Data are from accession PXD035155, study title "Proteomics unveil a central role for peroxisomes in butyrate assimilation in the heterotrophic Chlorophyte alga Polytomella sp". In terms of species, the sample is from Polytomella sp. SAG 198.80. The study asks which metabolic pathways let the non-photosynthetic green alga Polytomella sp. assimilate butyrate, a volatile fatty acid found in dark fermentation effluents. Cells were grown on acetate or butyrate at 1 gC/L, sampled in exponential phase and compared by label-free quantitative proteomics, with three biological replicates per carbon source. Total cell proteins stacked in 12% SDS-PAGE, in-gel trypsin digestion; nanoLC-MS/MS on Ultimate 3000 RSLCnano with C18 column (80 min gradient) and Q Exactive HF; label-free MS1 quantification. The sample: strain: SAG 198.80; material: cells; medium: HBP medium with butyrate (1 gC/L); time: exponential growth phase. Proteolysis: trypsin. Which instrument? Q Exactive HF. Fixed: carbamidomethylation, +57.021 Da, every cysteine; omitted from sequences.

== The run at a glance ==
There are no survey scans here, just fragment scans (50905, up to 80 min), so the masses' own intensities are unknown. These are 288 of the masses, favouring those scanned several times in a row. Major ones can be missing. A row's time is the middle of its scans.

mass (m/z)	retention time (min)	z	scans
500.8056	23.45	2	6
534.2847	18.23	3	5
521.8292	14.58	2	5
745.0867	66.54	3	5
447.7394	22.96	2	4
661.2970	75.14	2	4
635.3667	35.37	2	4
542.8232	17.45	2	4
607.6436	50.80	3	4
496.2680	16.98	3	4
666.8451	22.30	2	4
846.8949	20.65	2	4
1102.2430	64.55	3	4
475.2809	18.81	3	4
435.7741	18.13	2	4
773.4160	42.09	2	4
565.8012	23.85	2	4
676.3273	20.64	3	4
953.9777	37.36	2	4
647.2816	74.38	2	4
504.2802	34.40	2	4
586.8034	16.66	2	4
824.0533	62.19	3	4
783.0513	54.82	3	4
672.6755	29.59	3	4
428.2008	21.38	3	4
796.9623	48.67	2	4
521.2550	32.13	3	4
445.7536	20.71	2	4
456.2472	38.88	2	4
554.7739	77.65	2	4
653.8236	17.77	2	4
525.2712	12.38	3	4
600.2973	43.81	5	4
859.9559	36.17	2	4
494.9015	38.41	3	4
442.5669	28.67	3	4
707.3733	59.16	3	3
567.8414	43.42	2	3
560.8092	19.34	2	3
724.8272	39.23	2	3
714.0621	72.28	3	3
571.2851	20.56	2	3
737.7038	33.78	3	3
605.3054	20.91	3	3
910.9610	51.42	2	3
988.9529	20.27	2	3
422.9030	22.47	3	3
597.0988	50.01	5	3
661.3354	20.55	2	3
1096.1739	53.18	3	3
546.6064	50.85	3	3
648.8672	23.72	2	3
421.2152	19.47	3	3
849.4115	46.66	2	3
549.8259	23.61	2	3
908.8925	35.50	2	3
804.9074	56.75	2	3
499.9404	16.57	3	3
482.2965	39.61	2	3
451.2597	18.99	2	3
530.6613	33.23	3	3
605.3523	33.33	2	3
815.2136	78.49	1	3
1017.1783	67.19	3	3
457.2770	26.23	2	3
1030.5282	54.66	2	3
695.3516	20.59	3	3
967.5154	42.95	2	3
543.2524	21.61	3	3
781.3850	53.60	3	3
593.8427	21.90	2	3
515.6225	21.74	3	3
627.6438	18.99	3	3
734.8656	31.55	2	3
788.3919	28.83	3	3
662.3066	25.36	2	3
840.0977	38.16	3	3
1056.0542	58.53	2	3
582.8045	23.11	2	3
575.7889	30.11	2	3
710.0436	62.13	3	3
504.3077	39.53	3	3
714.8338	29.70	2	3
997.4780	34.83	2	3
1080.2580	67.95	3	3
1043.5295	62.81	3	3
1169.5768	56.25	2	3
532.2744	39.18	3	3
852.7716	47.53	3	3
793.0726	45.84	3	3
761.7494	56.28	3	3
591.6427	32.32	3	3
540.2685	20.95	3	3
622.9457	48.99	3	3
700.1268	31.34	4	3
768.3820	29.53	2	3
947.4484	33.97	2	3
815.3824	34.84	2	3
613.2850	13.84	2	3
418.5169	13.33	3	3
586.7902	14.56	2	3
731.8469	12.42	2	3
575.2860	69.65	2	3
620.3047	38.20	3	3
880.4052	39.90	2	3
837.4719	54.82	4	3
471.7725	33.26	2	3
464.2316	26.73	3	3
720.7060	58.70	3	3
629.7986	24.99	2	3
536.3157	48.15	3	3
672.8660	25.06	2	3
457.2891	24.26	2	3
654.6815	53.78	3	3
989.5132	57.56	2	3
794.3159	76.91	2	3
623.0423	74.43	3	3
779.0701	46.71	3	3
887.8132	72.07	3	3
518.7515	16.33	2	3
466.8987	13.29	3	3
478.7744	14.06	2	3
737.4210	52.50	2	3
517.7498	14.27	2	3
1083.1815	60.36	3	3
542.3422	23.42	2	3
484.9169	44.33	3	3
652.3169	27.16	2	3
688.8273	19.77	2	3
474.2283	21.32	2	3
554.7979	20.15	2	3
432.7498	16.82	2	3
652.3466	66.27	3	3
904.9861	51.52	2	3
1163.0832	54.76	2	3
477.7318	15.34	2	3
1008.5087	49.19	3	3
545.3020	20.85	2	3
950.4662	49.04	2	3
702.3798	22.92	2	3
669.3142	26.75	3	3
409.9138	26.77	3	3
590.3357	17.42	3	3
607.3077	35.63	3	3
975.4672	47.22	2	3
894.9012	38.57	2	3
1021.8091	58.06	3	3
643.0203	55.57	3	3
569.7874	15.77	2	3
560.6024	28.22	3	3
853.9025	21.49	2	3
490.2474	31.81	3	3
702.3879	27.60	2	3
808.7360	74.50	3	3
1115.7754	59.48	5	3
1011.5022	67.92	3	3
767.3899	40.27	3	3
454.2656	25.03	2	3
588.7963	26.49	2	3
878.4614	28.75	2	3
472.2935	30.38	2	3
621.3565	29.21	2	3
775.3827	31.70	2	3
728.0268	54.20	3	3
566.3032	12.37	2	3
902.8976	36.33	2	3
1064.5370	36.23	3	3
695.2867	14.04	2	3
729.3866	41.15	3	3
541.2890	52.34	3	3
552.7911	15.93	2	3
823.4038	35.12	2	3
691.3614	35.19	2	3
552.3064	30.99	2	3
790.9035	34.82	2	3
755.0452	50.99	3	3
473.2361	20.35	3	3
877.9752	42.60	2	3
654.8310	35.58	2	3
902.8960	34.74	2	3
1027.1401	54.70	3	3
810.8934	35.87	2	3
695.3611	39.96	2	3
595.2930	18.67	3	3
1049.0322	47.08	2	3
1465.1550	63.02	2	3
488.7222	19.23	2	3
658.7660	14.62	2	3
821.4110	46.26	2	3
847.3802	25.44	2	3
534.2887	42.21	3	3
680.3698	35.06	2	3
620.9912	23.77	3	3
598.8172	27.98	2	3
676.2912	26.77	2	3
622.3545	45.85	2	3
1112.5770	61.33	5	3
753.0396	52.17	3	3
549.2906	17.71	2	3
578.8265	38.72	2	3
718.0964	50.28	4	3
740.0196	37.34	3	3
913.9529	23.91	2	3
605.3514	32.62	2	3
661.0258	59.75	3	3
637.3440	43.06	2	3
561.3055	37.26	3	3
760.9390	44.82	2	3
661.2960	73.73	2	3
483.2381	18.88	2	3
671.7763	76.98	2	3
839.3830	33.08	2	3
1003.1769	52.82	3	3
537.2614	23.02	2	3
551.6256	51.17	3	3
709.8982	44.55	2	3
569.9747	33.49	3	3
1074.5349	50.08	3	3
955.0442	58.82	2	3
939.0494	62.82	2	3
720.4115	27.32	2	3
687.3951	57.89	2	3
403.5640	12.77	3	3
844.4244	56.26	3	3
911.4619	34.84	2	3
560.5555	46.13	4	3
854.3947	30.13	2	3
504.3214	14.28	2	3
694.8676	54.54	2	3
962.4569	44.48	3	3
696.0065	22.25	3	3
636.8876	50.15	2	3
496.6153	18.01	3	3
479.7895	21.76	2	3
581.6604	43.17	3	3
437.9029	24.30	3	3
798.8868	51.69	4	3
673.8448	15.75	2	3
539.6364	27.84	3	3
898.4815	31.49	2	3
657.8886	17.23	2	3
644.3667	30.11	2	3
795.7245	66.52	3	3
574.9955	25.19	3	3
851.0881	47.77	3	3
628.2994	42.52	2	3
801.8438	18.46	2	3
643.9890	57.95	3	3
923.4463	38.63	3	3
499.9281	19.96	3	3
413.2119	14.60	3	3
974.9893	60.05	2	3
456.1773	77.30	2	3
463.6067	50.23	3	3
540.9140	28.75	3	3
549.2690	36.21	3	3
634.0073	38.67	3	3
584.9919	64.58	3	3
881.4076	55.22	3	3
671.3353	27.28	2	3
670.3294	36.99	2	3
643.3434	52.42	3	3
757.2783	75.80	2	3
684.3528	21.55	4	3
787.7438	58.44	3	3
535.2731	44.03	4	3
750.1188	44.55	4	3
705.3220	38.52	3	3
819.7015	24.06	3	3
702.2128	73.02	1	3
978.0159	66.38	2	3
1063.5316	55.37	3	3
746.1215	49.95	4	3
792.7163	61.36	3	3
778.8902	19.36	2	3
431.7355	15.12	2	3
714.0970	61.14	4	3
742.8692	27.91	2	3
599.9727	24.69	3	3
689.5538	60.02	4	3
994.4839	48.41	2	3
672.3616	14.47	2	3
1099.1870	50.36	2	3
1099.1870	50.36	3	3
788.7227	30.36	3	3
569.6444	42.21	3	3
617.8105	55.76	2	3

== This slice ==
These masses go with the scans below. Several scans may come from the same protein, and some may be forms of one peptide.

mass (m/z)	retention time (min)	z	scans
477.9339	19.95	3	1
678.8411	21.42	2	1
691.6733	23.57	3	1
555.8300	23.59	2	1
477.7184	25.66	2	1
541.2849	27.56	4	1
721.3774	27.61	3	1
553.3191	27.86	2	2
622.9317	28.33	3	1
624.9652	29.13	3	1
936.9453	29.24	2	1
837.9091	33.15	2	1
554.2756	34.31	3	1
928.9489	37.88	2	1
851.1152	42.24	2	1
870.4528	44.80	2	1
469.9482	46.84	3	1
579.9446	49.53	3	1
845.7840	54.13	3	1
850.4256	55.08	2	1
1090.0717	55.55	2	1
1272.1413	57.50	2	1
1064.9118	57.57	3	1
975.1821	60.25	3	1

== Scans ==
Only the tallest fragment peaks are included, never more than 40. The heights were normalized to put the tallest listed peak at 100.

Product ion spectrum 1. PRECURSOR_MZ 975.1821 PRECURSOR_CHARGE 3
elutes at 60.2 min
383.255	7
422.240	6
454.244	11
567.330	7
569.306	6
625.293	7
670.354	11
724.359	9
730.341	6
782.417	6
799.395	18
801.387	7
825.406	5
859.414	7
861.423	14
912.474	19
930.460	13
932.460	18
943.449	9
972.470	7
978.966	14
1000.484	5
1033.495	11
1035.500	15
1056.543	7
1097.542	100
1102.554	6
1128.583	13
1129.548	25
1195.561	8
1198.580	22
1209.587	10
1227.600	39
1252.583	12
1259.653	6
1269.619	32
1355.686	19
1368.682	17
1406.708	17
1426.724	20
Matches: {"VVIAYEPVWAIGTGVVATPAQAQEVHAF": "90%"}
Protein: Plastid triose phosphate isomerase (A6XGS7, Polytomella parva)
Peaks accounted for:
- int. PVWA, 454.24
- int. PVWAI, 567.33
- int. PAQAQE, 625.29
- y6, 730.34
- y7, 801.39
- y9, 1000.48
- y10, 1097.54
- y11, 1198.58
- y12-NH3, 1252.58
- y12, 1269.62
- y13, 1368.68

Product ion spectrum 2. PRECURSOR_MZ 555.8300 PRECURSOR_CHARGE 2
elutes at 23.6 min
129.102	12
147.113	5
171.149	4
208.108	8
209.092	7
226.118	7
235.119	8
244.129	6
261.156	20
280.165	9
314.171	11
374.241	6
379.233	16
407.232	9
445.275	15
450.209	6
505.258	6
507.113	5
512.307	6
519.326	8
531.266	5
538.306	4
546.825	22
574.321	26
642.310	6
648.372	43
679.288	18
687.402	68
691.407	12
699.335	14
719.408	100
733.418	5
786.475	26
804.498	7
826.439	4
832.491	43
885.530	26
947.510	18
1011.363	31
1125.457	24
Matches: {"QPVVLEAINK": "99%"}
Protein: Peroxisomal membrane protein 11C (PPAR00522_LOCUS6639, A0A7S0US10, Polytomella parva)
Peaks accounted for:
- y1-H2O, 129.10
- y1, 147.11
- b2-H2O, 208.11
- b2-NH3, 209.09
- b2, 226.12
- y2-NH3, 244.13
- y2, 261.16
- int. LEA, 314.17
- y3, 374.24
- b4-NH3, 407.23
- y4, 445.28
- b5-H2O, 519.33
- parent-H2O++, 546.83
- y5, 574.32
- b6-H2O, 648.37
- y6, 687.40
- b7-H2O, 719.41
- y7, 786.48
- b8-H2O, 832.49
- y8, 885.53
- b9-NH3, 947.51

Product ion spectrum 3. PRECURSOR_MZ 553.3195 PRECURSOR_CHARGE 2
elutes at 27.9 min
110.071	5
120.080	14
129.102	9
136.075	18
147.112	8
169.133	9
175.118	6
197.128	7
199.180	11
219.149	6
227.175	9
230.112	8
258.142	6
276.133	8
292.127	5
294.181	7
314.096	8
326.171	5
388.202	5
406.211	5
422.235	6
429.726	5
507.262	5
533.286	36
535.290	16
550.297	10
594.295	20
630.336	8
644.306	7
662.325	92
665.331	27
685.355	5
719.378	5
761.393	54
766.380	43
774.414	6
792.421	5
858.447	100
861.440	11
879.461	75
Matches: {"LILTASGGAFR": "99%"}
Protein: 1-deoxy-D-xylulose-5-phosphate reductoisomerase (PPAR00522_LOCUS13279, A0A7S0YID7, Polytomella parva)
Peaks accounted for:
- Imm-F, 120.08
- y1, 175.12
- a2, 199.18
- b2, 227.18
- int. GAF, 276.13
- y5, 507.26
- y6, 594.30
- y7, 665.33
- y8, 766.38
- y9-H2O, 861.44
- y9, 879.46

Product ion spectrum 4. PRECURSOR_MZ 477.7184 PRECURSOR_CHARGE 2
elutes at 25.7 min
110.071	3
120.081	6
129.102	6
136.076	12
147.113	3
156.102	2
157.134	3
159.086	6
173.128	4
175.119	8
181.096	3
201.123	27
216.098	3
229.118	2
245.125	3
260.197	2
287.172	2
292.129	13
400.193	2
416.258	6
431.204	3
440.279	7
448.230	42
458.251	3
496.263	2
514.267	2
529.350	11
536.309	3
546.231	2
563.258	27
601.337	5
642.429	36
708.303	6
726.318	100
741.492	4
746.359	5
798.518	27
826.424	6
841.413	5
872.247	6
Matches: {"DIYDWSR": "98%"}
Protein: NADH dehydrogenase subunit 7 (PPAR00522_LOCUS17331, A0A7S0VKR5, Polytomella parva)
Peaks accounted for:
- Imm-Y, 136.08
- y1, 175.12
- a2, 201.12
- b2, 229.12
- y2-NH3, 245.13
- y3-NH3, 431.20
- y3, 448.23
- y4-NH3, 546.23
- y4, 563.26
- y5-H2O, 708.30
- y5, 726.32

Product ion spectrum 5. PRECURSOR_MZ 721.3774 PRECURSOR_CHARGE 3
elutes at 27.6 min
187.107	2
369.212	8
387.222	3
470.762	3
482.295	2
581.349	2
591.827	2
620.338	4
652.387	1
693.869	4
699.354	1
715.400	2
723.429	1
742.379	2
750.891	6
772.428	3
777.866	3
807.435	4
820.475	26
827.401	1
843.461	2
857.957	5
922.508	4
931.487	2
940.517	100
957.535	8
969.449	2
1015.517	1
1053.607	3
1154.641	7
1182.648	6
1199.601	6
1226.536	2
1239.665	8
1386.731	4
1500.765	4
Matches: {"VSNFTINFGPQHPAAHGVLR": "99%"}
Protein: NADH dehydrogenase subunit 7 (PPAR00522_LOCUS17331, A0A7S0VKR5, Polytomella parva)
Peaks accounted for:
- b2, 187.11
- y9-NH3++, 470.76
- y5, 581.35
- y11++, 591.83
- y12++, 620.34
- y6, 652.39
- y13++, 693.87
- y7, 723.43
- y14-NH3++, 742.38
- y14++, 750.89
- y15++, 807.44
- y8, 820.48
- y16++, 857.96
- y17++, 931.49
- y9-NH3, 940.52
- y9, 957.54
- y11, 1182.65
- y12, 1239.67
- y13, 1386.73
- y14, 1500.77

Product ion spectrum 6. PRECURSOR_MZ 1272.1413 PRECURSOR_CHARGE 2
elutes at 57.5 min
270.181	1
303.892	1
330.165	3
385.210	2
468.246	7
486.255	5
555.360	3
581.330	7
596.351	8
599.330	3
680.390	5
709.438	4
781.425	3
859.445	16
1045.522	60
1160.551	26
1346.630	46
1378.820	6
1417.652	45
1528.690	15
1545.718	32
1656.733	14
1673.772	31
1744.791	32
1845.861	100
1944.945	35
Matches: {"TIDVGLVTAQQAWDWGCSGPILR": "99%"}
Protein: NADH dehydrogenase subunit 7 (PPAR00522_LOCUS17331, A0A7S0VKR5, Polytomella parva)
Peaks accounted for:
- int. VGL, 270.18
- b3, 330.17
- int. IDVG, 385.21
- b5-H2O, 468.25
- b5, 486.26
- y5, 555.36
- b6-H2O, 581.33
- b6, 599.33
- b7-H2O, 680.39
- y8, 859.45
- y9, 1045.52
- y10, 1160.55
- y11, 1346.63
- y12, 1417.65
- y13-NH3, 1528.69
- y13, 1545.72
- y14-NH3, 1656.73
- y14, 1673.77
- y16, 1845.86
- y17, 1944.95

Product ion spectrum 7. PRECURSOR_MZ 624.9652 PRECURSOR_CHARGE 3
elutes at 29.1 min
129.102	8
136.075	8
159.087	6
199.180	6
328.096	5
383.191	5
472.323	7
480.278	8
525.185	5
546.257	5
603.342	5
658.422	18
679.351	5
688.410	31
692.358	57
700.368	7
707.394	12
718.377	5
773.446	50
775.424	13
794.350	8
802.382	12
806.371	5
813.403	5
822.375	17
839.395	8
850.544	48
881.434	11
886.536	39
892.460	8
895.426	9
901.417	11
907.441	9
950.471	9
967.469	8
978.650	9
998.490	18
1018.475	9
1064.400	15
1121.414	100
Matches: {"IIYQCLNEM[+15.9949]PDGLYK": "60%"}
Protein: NADH dehydrogenase subunit 7 (PPAR00522_LOCUS17331, A0A7S0VKR5, Polytomella parva), if the peptide is right
Peaks accounted for:
- y1-H2O, 129.10
- Imm-Y, 136.08
- a2, 199.18
- y4, 480.28
- y6, 692.36
- y7-NH3, 822.38
- y7, 839.40

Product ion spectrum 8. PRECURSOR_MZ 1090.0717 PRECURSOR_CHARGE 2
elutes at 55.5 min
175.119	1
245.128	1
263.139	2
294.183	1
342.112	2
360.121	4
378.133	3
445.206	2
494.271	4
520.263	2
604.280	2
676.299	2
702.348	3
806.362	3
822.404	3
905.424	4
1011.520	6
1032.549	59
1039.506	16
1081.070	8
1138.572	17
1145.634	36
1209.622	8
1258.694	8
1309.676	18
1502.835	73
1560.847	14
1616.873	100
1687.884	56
Matches: {"ETM[+15.9949]IAGGPFILPLAQEYGVR isolated at M+1": "99%"}
Protein: 1-deoxy-D-xylulose-5-phosphate reductoisomerase (PPAR00522_LOCUS13279, A0A7S0YID7, Polytomella parva)
Peaks accounted for:
- y1, 175.12
- int. PF, 245.13
- b3-H2O, 360.12
- b3, 378.13
- y4, 494.27
- b7, 676.30
- int. PLAQEY, 702.35
- y7, 822.40
- y9, 1032.55
- parent-NH3++, 1081.07
- y10, 1145.63
- y11, 1258.69
- y13, 1502.84
- y15, 1616.87
- y16, 1687.88

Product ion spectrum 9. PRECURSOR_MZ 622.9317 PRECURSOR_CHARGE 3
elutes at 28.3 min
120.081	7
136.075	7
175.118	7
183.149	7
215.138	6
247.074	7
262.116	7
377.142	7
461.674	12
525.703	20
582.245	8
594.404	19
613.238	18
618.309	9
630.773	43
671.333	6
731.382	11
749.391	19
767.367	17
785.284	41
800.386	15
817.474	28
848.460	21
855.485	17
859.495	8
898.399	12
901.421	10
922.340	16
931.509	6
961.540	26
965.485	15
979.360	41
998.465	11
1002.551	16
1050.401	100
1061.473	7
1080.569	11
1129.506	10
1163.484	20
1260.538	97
Matches: {"MDFNVPIAGHGDCYDR": "99%"}
Protein: NADH dehydrogenase subunit 7 (PPAR00522_LOCUS17331, A0A7S0VKR5, Polytomella parva)
Peaks accounted for:
- Imm-F, 120.08
- Imm-Y, 136.08
- y1, 175.12
- b2, 247.07
- int. FN, 262.12
- int. DFN, 377.14
- y7++, 461.67
- y9++, 525.70
- y10++, 582.25
- y4, 613.24
- y11++, 630.77
- y6, 785.28
- y7, 922.34
- y8, 979.36
- y9, 1050.40
- y10, 1163.48
- y11, 1260.54

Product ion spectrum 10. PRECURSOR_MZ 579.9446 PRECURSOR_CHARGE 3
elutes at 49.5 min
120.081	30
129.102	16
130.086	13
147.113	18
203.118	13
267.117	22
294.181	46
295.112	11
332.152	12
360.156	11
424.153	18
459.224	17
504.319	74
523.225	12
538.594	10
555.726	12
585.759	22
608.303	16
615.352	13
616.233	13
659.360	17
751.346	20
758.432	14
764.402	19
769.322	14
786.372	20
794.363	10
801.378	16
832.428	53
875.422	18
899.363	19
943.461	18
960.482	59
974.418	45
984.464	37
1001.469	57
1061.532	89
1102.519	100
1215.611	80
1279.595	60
Matches: {"M[+15.9949]FEVLTSQMEPLFK and a sodium ion in place of a proton (+21.982 Da), position not fixed by the fragments": "90%"}
Protein: Plastid triose phosphate isomerase (A6XGS7, Polytomella parva)
Peaks accounted for:
- Imm-F, 120.08
- y1-H2O, 129.10
- y1-NH3, 130.09
- y1, 147.11
- a2, 267.12
- y2, 294.18
- b2, 295.11
- b3-CH4SO, 360.16
- b3, 424.15
- b4-CH4SO, 459.22
- y4, 504.32
- b4, 523.23
- y10++, 608.30
- y6, 786.37
- y8-NH3, 984.46
- y8, 1001.47
- y9, 1102.52
- y10, 1215.61

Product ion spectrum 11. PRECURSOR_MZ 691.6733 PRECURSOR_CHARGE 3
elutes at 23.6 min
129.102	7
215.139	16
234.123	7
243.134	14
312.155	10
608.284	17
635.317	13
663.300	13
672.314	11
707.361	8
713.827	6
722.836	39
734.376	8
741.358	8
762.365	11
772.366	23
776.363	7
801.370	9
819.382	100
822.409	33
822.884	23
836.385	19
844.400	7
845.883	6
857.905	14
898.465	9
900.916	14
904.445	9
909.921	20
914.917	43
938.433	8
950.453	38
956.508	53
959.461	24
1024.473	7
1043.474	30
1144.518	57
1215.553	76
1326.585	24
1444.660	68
Matches: {"LESVTVTQATSHPNWSMGK": "99%"}
Protein: 1-deoxy-D-xylulose-5-phosphate reductoisomerase (PPAR00522_LOCUS13279, A0A7S0YID7, Polytomella parva)
Peaks accounted for:
- y1-H2O, 129.10
- a2, 215.14
- b2, 243.13
- b3-H2O, 312.16
- y5, 608.28
- y12-H2O++, 663.30
- y12++, 672.31
- y13-H2O++, 713.83
- y13++, 722.84
- y14++, 772.37
- y7-H2O, 801.37
- y7, 819.38
- y15++, 822.88
- y8-H2O, 938.43
- y9, 1043.47
- y10, 1144.52
- y11, 1215.55
- y12-NH3, 1326.59
- y13, 1444.66

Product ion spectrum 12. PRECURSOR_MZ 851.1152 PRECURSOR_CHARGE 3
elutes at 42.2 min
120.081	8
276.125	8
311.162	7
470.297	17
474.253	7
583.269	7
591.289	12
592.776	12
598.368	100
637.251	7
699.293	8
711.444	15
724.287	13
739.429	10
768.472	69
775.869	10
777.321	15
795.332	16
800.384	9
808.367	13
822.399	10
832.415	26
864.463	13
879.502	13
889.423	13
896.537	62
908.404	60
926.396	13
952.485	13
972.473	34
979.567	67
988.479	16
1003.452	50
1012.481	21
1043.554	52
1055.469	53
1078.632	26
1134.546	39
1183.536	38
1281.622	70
Matches: {"ILPADSEHSAIFQVM[+15.9949]QGLPVGGLR": "90%"}
Protein: 1-deoxy-D-xylulose-5-phosphate reductoisomerase (PPAR00522_LOCUS13279, A0A7S0YID7, Polytomella parva)
Peaks accounted for:
- Imm-F, 120.08
- y6, 598.37
- int. PADSEH, 637.25
- y7, 711.44
- y8, 768.47
- y9-NH3, 879.50
- y9, 896.54
- y10-CH4SO, 979.57
- y10, 1043.55
- y11-CH4SO, 1078.63
- b12, 1281.62

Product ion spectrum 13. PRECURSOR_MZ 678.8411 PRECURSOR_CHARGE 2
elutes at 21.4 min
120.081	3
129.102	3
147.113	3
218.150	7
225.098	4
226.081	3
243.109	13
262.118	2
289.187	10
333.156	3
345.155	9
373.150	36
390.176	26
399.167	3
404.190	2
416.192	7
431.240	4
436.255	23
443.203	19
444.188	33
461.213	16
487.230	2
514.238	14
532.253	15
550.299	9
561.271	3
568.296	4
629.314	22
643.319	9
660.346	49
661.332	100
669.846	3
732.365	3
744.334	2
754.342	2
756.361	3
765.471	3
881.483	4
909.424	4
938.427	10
Matches: {"QSMESLIHHFK": "90%"}
Protein: NADH dehydrogenase subunit 7 (PPAR00522_LOCUS17331, A0A7S0VKR5, Polytomella parva)
Peaks accounted for:
- Imm-F, 120.08
- y1-H2O, 129.10
- y1, 147.11
- y3, 431.24
- b9++, 532.25
- y4, 568.30

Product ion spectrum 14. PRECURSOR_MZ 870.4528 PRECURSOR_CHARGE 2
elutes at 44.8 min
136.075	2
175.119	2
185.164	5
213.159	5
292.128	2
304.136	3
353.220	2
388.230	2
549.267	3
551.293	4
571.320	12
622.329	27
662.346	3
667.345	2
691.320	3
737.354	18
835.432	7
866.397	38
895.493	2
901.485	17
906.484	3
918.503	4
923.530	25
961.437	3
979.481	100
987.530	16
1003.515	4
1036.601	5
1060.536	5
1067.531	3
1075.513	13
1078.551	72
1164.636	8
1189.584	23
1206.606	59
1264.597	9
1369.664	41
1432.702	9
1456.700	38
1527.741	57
Matches: {"VIASYQVLEDAYAAAR": "99%"}
Protein: Pentacotripeptide-repeat region of PRORP domain-containing protein (PPAR00522_LOCUS437, A0A7S0UNA9, Polytomella parva)
Peaks accounted for:
- Imm-Y, 136.08
- y1, 175.12
- a2, 185.16
- b2, 213.16
- int. YQ, 292.13
- b4-H2O, 353.22
- y4, 388.23
- y5, 551.29
- y6, 622.33
- b6, 662.35
- y7, 737.35
- y8, 866.40
- y9, 979.48
- y10-H2O, 1060.54
- y10, 1078.55
- y11-NH3, 1189.58
- y11, 1206.61
- y12, 1369.66
- y13, 1456.70
- y14, 1527.74

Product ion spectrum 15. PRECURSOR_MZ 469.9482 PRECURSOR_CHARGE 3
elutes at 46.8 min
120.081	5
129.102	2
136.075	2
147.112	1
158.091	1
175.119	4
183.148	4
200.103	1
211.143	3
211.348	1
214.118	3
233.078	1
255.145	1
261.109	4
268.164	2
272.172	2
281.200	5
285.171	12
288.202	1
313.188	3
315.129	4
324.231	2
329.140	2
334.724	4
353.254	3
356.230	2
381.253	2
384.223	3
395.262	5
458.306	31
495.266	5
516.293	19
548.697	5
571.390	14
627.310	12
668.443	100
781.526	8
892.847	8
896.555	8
Matches: {"VGGVAQDLPIGLLR": "99%"}
Protein: NADH dehydrogenase subunit 7 (PPAR00522_LOCUS17331, A0A7S0VKR5, Polytomella parva)
Peaks accounted for:
- a2, 129.10
- y1-NH3, 158.09
- y1, 175.12
- int. LP-CO, 183.15
- int. AQ, 200.10
- int. LP, 211.14
- b3, 214.12
- int. PIG, 268.16
- y2, 288.20
- b4, 313.19
- int. AQD, 315.13
- y6++, 334.72
- a5, 356.23
- b5, 384.22
- y4, 458.31
- y5, 571.39
- b7, 627.31
- y6, 668.44
- y7, 781.53
- y8, 896.56

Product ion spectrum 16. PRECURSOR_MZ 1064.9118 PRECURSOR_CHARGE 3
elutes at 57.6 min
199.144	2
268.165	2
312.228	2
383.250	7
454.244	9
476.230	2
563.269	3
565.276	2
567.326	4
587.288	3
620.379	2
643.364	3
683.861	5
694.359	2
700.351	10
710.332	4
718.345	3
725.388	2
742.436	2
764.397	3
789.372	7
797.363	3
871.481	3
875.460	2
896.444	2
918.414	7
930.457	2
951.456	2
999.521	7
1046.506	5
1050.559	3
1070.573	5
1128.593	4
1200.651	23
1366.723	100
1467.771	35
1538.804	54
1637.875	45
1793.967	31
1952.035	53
Relative to scan 1, this peptide measures about 269.19 Da heavier. Moved by the same mass: scan 1's y7 to 1070.57 (y9 here), y10 to 1366.72 (y12 here), y11 to 1467.77 (y13 here), y12 to 1538.80 (y14 here), y13 to 1637.88 (y15 here).
Matches: {"VVIAYEPVWAIGTGVVATPAQAQEVHAFLR": "90%"}
Protein: Plastid triose phosphate isomerase (A6XGS7, Polytomella parva)
Peaks accounted for:
- b2, 199.14
- b3, 312.23
- int. PVWA, 454.24
- int. PVWAI, 567.33
- y5, 643.36
- y12++, 683.86
- y13-H2O++, 725.39
- y6, 742.44
- y9, 1070.57
- y12, 1366.72
- y13, 1467.77
- y14, 1538.80
- y15, 1637.88
- y17, 1793.97
- y19, 1952.04

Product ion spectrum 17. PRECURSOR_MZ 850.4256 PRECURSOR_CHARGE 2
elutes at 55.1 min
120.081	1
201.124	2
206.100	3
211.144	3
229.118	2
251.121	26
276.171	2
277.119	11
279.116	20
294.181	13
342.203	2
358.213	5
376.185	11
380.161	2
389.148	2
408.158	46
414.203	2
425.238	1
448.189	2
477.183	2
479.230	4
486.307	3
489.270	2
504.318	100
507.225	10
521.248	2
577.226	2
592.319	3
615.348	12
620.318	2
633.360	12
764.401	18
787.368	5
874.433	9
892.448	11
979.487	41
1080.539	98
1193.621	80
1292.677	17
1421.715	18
Matches: {"MFEVLTSQMEPLFK": "99%"}
Protein: Plastid triose phosphate isomerase (A6XGS7, Polytomella parva)
Peaks accounted for:
- Imm-F, 120.08
- int. EV-CO, 201.12
- int. PL, 211.14
- int. EV, 229.12
- a2, 251.12
- y2-H2O, 276.17
- int. FE, 277.12
- b2, 279.12
- y2, 294.18
- int. EVL, 342.20
- int. PLF, 358.21
- int. FEV, 376.19
- a3, 380.16
- int. QME, 389.15
- b3, 408.16
- a4, 479.23
- y4-H2O, 486.31
- int. FEVL, 489.27
- y4, 504.32
- b4, 507.23
- y5-H2O, 615.35
- y5, 633.36
- y6, 764.40
- y8, 979.49
- y9, 1080.54
- y10, 1193.62

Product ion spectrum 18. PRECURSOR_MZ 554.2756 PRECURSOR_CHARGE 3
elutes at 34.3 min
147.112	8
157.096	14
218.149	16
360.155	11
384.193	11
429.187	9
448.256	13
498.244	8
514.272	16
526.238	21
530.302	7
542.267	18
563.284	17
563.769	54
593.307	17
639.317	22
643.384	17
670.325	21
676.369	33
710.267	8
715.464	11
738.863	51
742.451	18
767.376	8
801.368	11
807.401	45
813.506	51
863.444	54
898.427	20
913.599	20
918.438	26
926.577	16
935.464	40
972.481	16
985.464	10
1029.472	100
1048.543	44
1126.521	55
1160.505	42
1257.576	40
Matches: {"SPGYAHLQMLDMVAK": "99%"}
Protein: NADH dehydrogenase subunit 7 (PPAR00522_LOCUS17331, A0A7S0VKR5, Polytomella parva)
Peaks accounted for:
- y1, 147.11
- a2, 157.10
- y2, 218.15
- int. MLD, 360.16
- int. GYAH, 429.19
- y4, 448.26
- int. PGYAH, 526.24
- y5, 563.28
- y10++, 593.31
- y6, 676.37
- y13++, 738.86
- y7, 807.40
- y8-NH3, 918.44
- y8, 935.46
- b9, 985.46
- y9, 1048.54

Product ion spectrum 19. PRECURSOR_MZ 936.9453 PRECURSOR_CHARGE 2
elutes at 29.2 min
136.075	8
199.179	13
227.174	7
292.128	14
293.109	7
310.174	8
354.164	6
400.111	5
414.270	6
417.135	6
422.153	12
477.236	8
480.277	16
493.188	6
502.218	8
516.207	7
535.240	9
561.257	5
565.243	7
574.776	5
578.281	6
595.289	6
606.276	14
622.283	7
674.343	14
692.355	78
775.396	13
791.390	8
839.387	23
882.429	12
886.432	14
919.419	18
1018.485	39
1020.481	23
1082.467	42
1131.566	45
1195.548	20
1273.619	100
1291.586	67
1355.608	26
Matches: {"IIYQCLNEM[+15.9949]PDGLYK": "99%"}
Protein: NADH dehydrogenase subunit 7 (PPAR00522_LOCUS17331, A0A7S0VKR5, Polytomella parva)
Peaks accounted for:
- Imm-Y, 136.08
- a2, 199.18
- b2, 227.17
- y2, 310.17
- y4, 480.28
- y5-NH3, 578.28
- y6-H2O, 674.34
- y6, 692.36
- y7-CH4SO, 775.40
- y7, 839.39
- y9, 1082.47
- y10, 1195.55
- y11-CH4SO, 1291.59

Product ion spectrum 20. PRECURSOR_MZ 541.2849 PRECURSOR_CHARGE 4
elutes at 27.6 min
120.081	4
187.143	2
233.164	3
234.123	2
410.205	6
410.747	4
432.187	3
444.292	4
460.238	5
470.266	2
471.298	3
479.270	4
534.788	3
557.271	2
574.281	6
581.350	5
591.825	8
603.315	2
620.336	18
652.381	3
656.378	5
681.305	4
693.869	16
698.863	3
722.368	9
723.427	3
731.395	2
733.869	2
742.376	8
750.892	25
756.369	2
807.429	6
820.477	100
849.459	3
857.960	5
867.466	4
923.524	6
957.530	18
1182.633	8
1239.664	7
The same neutral mass as scan 5, in a different charge state and at about the same time. Recurring here: scan 5's y11, y11++, y12, y12++, y13++, y14++, y15++ and y16++.
Matches: {"VSNFTINFGPQHPAAHGVLR": "99%"}
Protein: NADH dehydrogenase subunit 7 (PPAR00522_LOCUS17331, A0A7S0VKR5, Polytomella parva)
Peaks accounted for:
- Imm-F, 120.08
- y8++, 410.75
- y4, 444.29
- y9++, 479.27
- y10-NH3++, 534.79
- y5, 581.35
- y11++, 591.83
- y12++, 620.34
- y6, 652.38
- y13++, 693.87
- y7, 723.43
- y14-NH3++, 742.38
- y14++, 750.89
- y15++, 807.43
- y8, 820.48
- y16-NH3++, 849.46
- y16++, 857.96
- y9, 957.53
- y11, 1182.63
- y12, 1239.66

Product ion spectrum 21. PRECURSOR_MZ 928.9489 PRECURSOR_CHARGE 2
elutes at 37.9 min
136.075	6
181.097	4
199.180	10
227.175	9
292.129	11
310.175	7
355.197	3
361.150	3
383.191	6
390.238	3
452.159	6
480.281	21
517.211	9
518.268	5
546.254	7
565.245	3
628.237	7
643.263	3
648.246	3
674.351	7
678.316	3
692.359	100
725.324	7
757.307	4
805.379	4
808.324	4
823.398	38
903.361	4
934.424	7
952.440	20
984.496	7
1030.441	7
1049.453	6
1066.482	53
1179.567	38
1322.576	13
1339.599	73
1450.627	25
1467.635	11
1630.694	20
Against scan 19, this peptide measures about 15.99 Da lighter. Shared peaks include that scan's b2, y2, y4 and y6. Moved by the same mass: that scan's y7 to 823.40, y9 to 1066.48, y10 to 1179.57.
Matches: {"IIYQCLNEMPDGLYK": "99%"}
Protein: NADH dehydrogenase subunit 7 (PPAR00522_LOCUS17331, A0A7S0VKR5, Polytomella parva)
Peaks accounted for:
- Imm-Y, 136.08
- a2, 199.18
- b2, 227.18
- int. YQ, 292.13
- y2, 310.18
- int. PDGL, 383.19
- b3, 390.24
- int. YQC, 452.16
- y4, 480.28
- int. PDGLY, 546.25
- int. IYQC, 565.25
- y6-H2O, 674.35
- y6, 692.36
- y12-H2O++, 725.32
- y7, 823.40
- y8-H2O, 934.42
- y8, 952.44
- y9-NH3, 1049.45
- y9, 1066.48
- y10, 1179.57
- y11-NH3, 1322.58
- y11, 1339.60
- y12-NH3, 1450.63

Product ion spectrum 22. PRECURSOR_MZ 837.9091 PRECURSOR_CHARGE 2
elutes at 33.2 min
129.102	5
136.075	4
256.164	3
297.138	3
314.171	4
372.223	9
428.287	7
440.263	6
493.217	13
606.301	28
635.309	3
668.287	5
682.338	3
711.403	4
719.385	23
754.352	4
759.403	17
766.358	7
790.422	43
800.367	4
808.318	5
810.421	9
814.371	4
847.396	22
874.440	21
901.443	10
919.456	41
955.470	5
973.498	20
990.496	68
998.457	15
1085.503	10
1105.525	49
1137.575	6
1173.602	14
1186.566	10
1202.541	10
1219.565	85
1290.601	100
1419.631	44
Matches: {"AALEANDAEAILSACR": "99%"}
Protein: Pentacotripeptide-repeat region of PRORP domain-containing protein (PPAR00522_LOCUS437, A0A7S0UNA9, Polytomella parva)
Peaks accounted for:
- b3, 256.16
- int. ALE, 314.17
- y4, 493.22
- y5, 606.30
- b7-NH3, 668.29
- y6, 719.39
- y7, 790.42
- y8-H2O, 901.44
- y8, 919.46
- y9, 990.50
- y10, 1105.53
- y11-NH3, 1202.54
- y11, 1219.57
- y12, 1290.60
- y13, 1419.63

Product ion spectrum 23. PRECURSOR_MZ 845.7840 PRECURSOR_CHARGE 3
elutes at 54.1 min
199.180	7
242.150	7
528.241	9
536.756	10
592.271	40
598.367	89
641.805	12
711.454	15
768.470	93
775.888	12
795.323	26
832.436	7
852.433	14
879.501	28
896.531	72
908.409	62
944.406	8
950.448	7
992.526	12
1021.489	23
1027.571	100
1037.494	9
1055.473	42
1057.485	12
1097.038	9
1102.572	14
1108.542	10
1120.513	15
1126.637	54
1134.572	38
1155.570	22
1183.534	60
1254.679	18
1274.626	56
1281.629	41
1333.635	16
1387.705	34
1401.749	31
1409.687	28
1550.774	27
Compared with scan 12, the neutral mass is about 15.99 Da lighter. Recurring here: that scan's b12, y6, y7, y8 and y9. Moved by the same mass: that scan's y10 to 1027.57.
Matches: {"ILPADSEHSAIFQVMQGLPVGGLR": "90%"}
Protein: 1-deoxy-D-xylulose-5-phosphate reductoisomerase (PPAR00522_LOCUS13279, A0A7S0YID7, Polytomella parva)
Peaks accounted for:
- a2, 199.18
- y6, 598.37
- y7, 711.45
- y8, 768.47
- y9-NH3, 879.50
- y9, 896.53
- b9, 950.45
- b10, 1021.49
- y10, 1027.57
- y11, 1126.64
- b11, 1134.57
- y12, 1254.68
- b12, 1281.63
- y13, 1401.75
- b13, 1409.69

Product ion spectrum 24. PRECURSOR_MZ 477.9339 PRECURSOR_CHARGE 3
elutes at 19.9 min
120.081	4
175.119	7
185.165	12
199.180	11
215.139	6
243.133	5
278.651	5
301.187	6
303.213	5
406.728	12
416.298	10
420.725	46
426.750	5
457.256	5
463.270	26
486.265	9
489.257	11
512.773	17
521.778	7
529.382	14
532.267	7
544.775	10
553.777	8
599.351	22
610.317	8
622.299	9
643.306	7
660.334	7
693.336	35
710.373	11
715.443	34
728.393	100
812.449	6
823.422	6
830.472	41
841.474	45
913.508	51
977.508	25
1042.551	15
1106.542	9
Matches: {"LVLEM[+15.9949]DGEIIKR": "99%"}
Protein: NADH dehydrogenase subunit 7 (PPAR00522_LOCUS17331, A0A7S0VKR5, Polytomella parva)
Peaks accounted for:
- y1, 175.12
- a2, 185.17
- y2, 303.21
- y3, 416.30
- y8-CH4SO++, 457.26
- y8++, 489.26
- y9-CH4SO++, 521.78
- y4, 529.38
- y9-H2O++, 544.78
- y9++, 553.78
- y10++, 610.32
- b7-CH4SO, 710.37
- y6, 715.44
- y7, 830.47
- y8-CH4SO, 913.51
- y8, 977.51
- y9-CH4SO, 1042.55
- y9, 1106.54
Probably mixed in: LLELNAGPK [z=2] - y3 301.19, y5 486.27, y6 599.35, y7 728.39, y8 841.47

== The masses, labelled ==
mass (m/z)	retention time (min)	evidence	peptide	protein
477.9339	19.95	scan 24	LVLEM[+15.9949]DGEIIKR	NADH dehydrogenase subunit 7 (A0A7S0VKR5)
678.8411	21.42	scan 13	QSMESLIHHFK	NADH dehydrogenase subunit 7 (A0A7S0VKR5)
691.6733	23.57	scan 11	LESVTVTQATSHPNWSMGK	1-deoxy-D-xylulose-5-phosphate reductoisomerase (A0A7S0YID7)
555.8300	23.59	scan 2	QPVVLEAINK	Peroxisomal membrane protein 11C (A0A7S0US10)
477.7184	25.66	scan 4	DIYDWSR	NADH dehydrogenase subunit 7 (A0A7S0VKR5)
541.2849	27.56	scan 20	VSNFTINFGPQHPAAHGVLR	NADH dehydrogenase subunit 7 (A0A7S0VKR5)
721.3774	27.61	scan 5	VSNFTINFGPQHPAAHGVLR	NADH dehydrogenase subunit 7 (A0A7S0VKR5)
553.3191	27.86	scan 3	LILTASGGAFR	1-deoxy-D-xylulose-5-phosphate reductoisomerase (A0A7S0YID7)
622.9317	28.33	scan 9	MDFNVPIAGHGDCYDR	NADH dehydrogenase subunit 7 (A0A7S0VKR5)
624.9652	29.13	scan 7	IIYQCLNEM[+15.9949]PDGLYK (uncertain)	NADH dehydrogenase subunit 7 (A0A7S0VKR5), if the peptide is right
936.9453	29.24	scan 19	IIYQCLNEM[+15.9949]PDGLYK	NADH dehydrogenase subunit 7 (A0A7S0VKR5)
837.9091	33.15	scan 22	AALEANDAEAILSACR	Pentacotripeptide-repeat region of PRORP domain-containing protein (A0A7S0UNA9)
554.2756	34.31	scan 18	SPGYAHLQMLDMVAK	NADH dehydrogenase subunit 7 (A0A7S0VKR5)
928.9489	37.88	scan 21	IIYQCLNEMPDGLYK	NADH dehydrogenase subunit 7 (A0A7S0VKR5)
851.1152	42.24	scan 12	ILPADSEHSAIFQVM[+15.9949]QGLPVGGLR	1-deoxy-D-xylulose-5-phosphate reductoisomerase (A0A7S0YID7)
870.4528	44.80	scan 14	VIASYQVLEDAYAAAR	Pentacotripeptide-repeat region of PRORP domain-containing protein (A0A7S0UNA9)
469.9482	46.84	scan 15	VGGVAQDLPIGLLR	NADH dehydrogenase subunit 7 (A0A7S0VKR5)
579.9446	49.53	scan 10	M[+15.9949]FEVLTSQMEPLFK with a sodium ion in place of a proton (+21.982 Da) (unlocalised)	Plastid triose phosphate isomerase (A6XGS7)
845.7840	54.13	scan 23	ILPADSEHSAIFQVMQGLPVGGLR	1-deoxy-D-xylulose-5-phosphate reductoisomerase (A0A7S0YID7)
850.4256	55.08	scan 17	MFEVLTSQMEPLFK	Plastid triose phosphate isomerase (A6XGS7)
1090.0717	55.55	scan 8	ETM[+15.9949]IAGGPFILPLAQEYGVR isolated at M+1	1-deoxy-D-xylulose-5-phosphate reductoisomerase (A0A7S0YID7)
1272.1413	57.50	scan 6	TIDVGLVTAQQAWDWGCSGPILR	NADH dehydrogenase subunit 7 (A0A7S0VKR5)
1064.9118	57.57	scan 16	VVIAYEPVWAIGTGVVATPAQAQEVHAFLR	Plastid triose phosphate isomerase (A6XGS7)
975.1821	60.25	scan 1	VVIAYEPVWAIGTGVVATPAQAQEVHAF	Plastid triose phosphate isomerase (A6XGS7)

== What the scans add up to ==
- Scans 1, 10, 16 and 17: 3 peptides of Plastid triose phosphate isomerase (A6XGS7, Polytomella parva). These scans cover residues 173-186 and 194-223 of its 226 residues.
- Scans 3, 8, 11, 12 and 23: 4 peptides of 1-deoxy-D-xylulose-5-phosphate reductoisomerase (PPAR00522_LOCUS13279, A0A7S0YID7, Polytomella parva). These scans cover residues 179-222, 224-234 and 241-259 of its 503 residues.
- Scans 4, 5, 6, 9, 13, 15, 18, 19, 20, 21 and 24: 9 peptides of NADH dehydrogenase subunit 7 (PPAR00522_LOCUS17331, A0A7S0VKR5, Polytomella parva). These scans cover residues 74-105, 226-246, 269-291, 311-326, 340-354, 370-380 and 423-437 of its 460 residues. Scan 7 may belong here too.
- Scans 14 and 22: 2 peptides of Pentacotripeptide-repeat region of PRORP domain-containing protein (PPAR00522_LOCUS437, A0A7S0UNA9, Polytomella parva). These scans cover residues 93-108 and 115-130 of its 318 residues.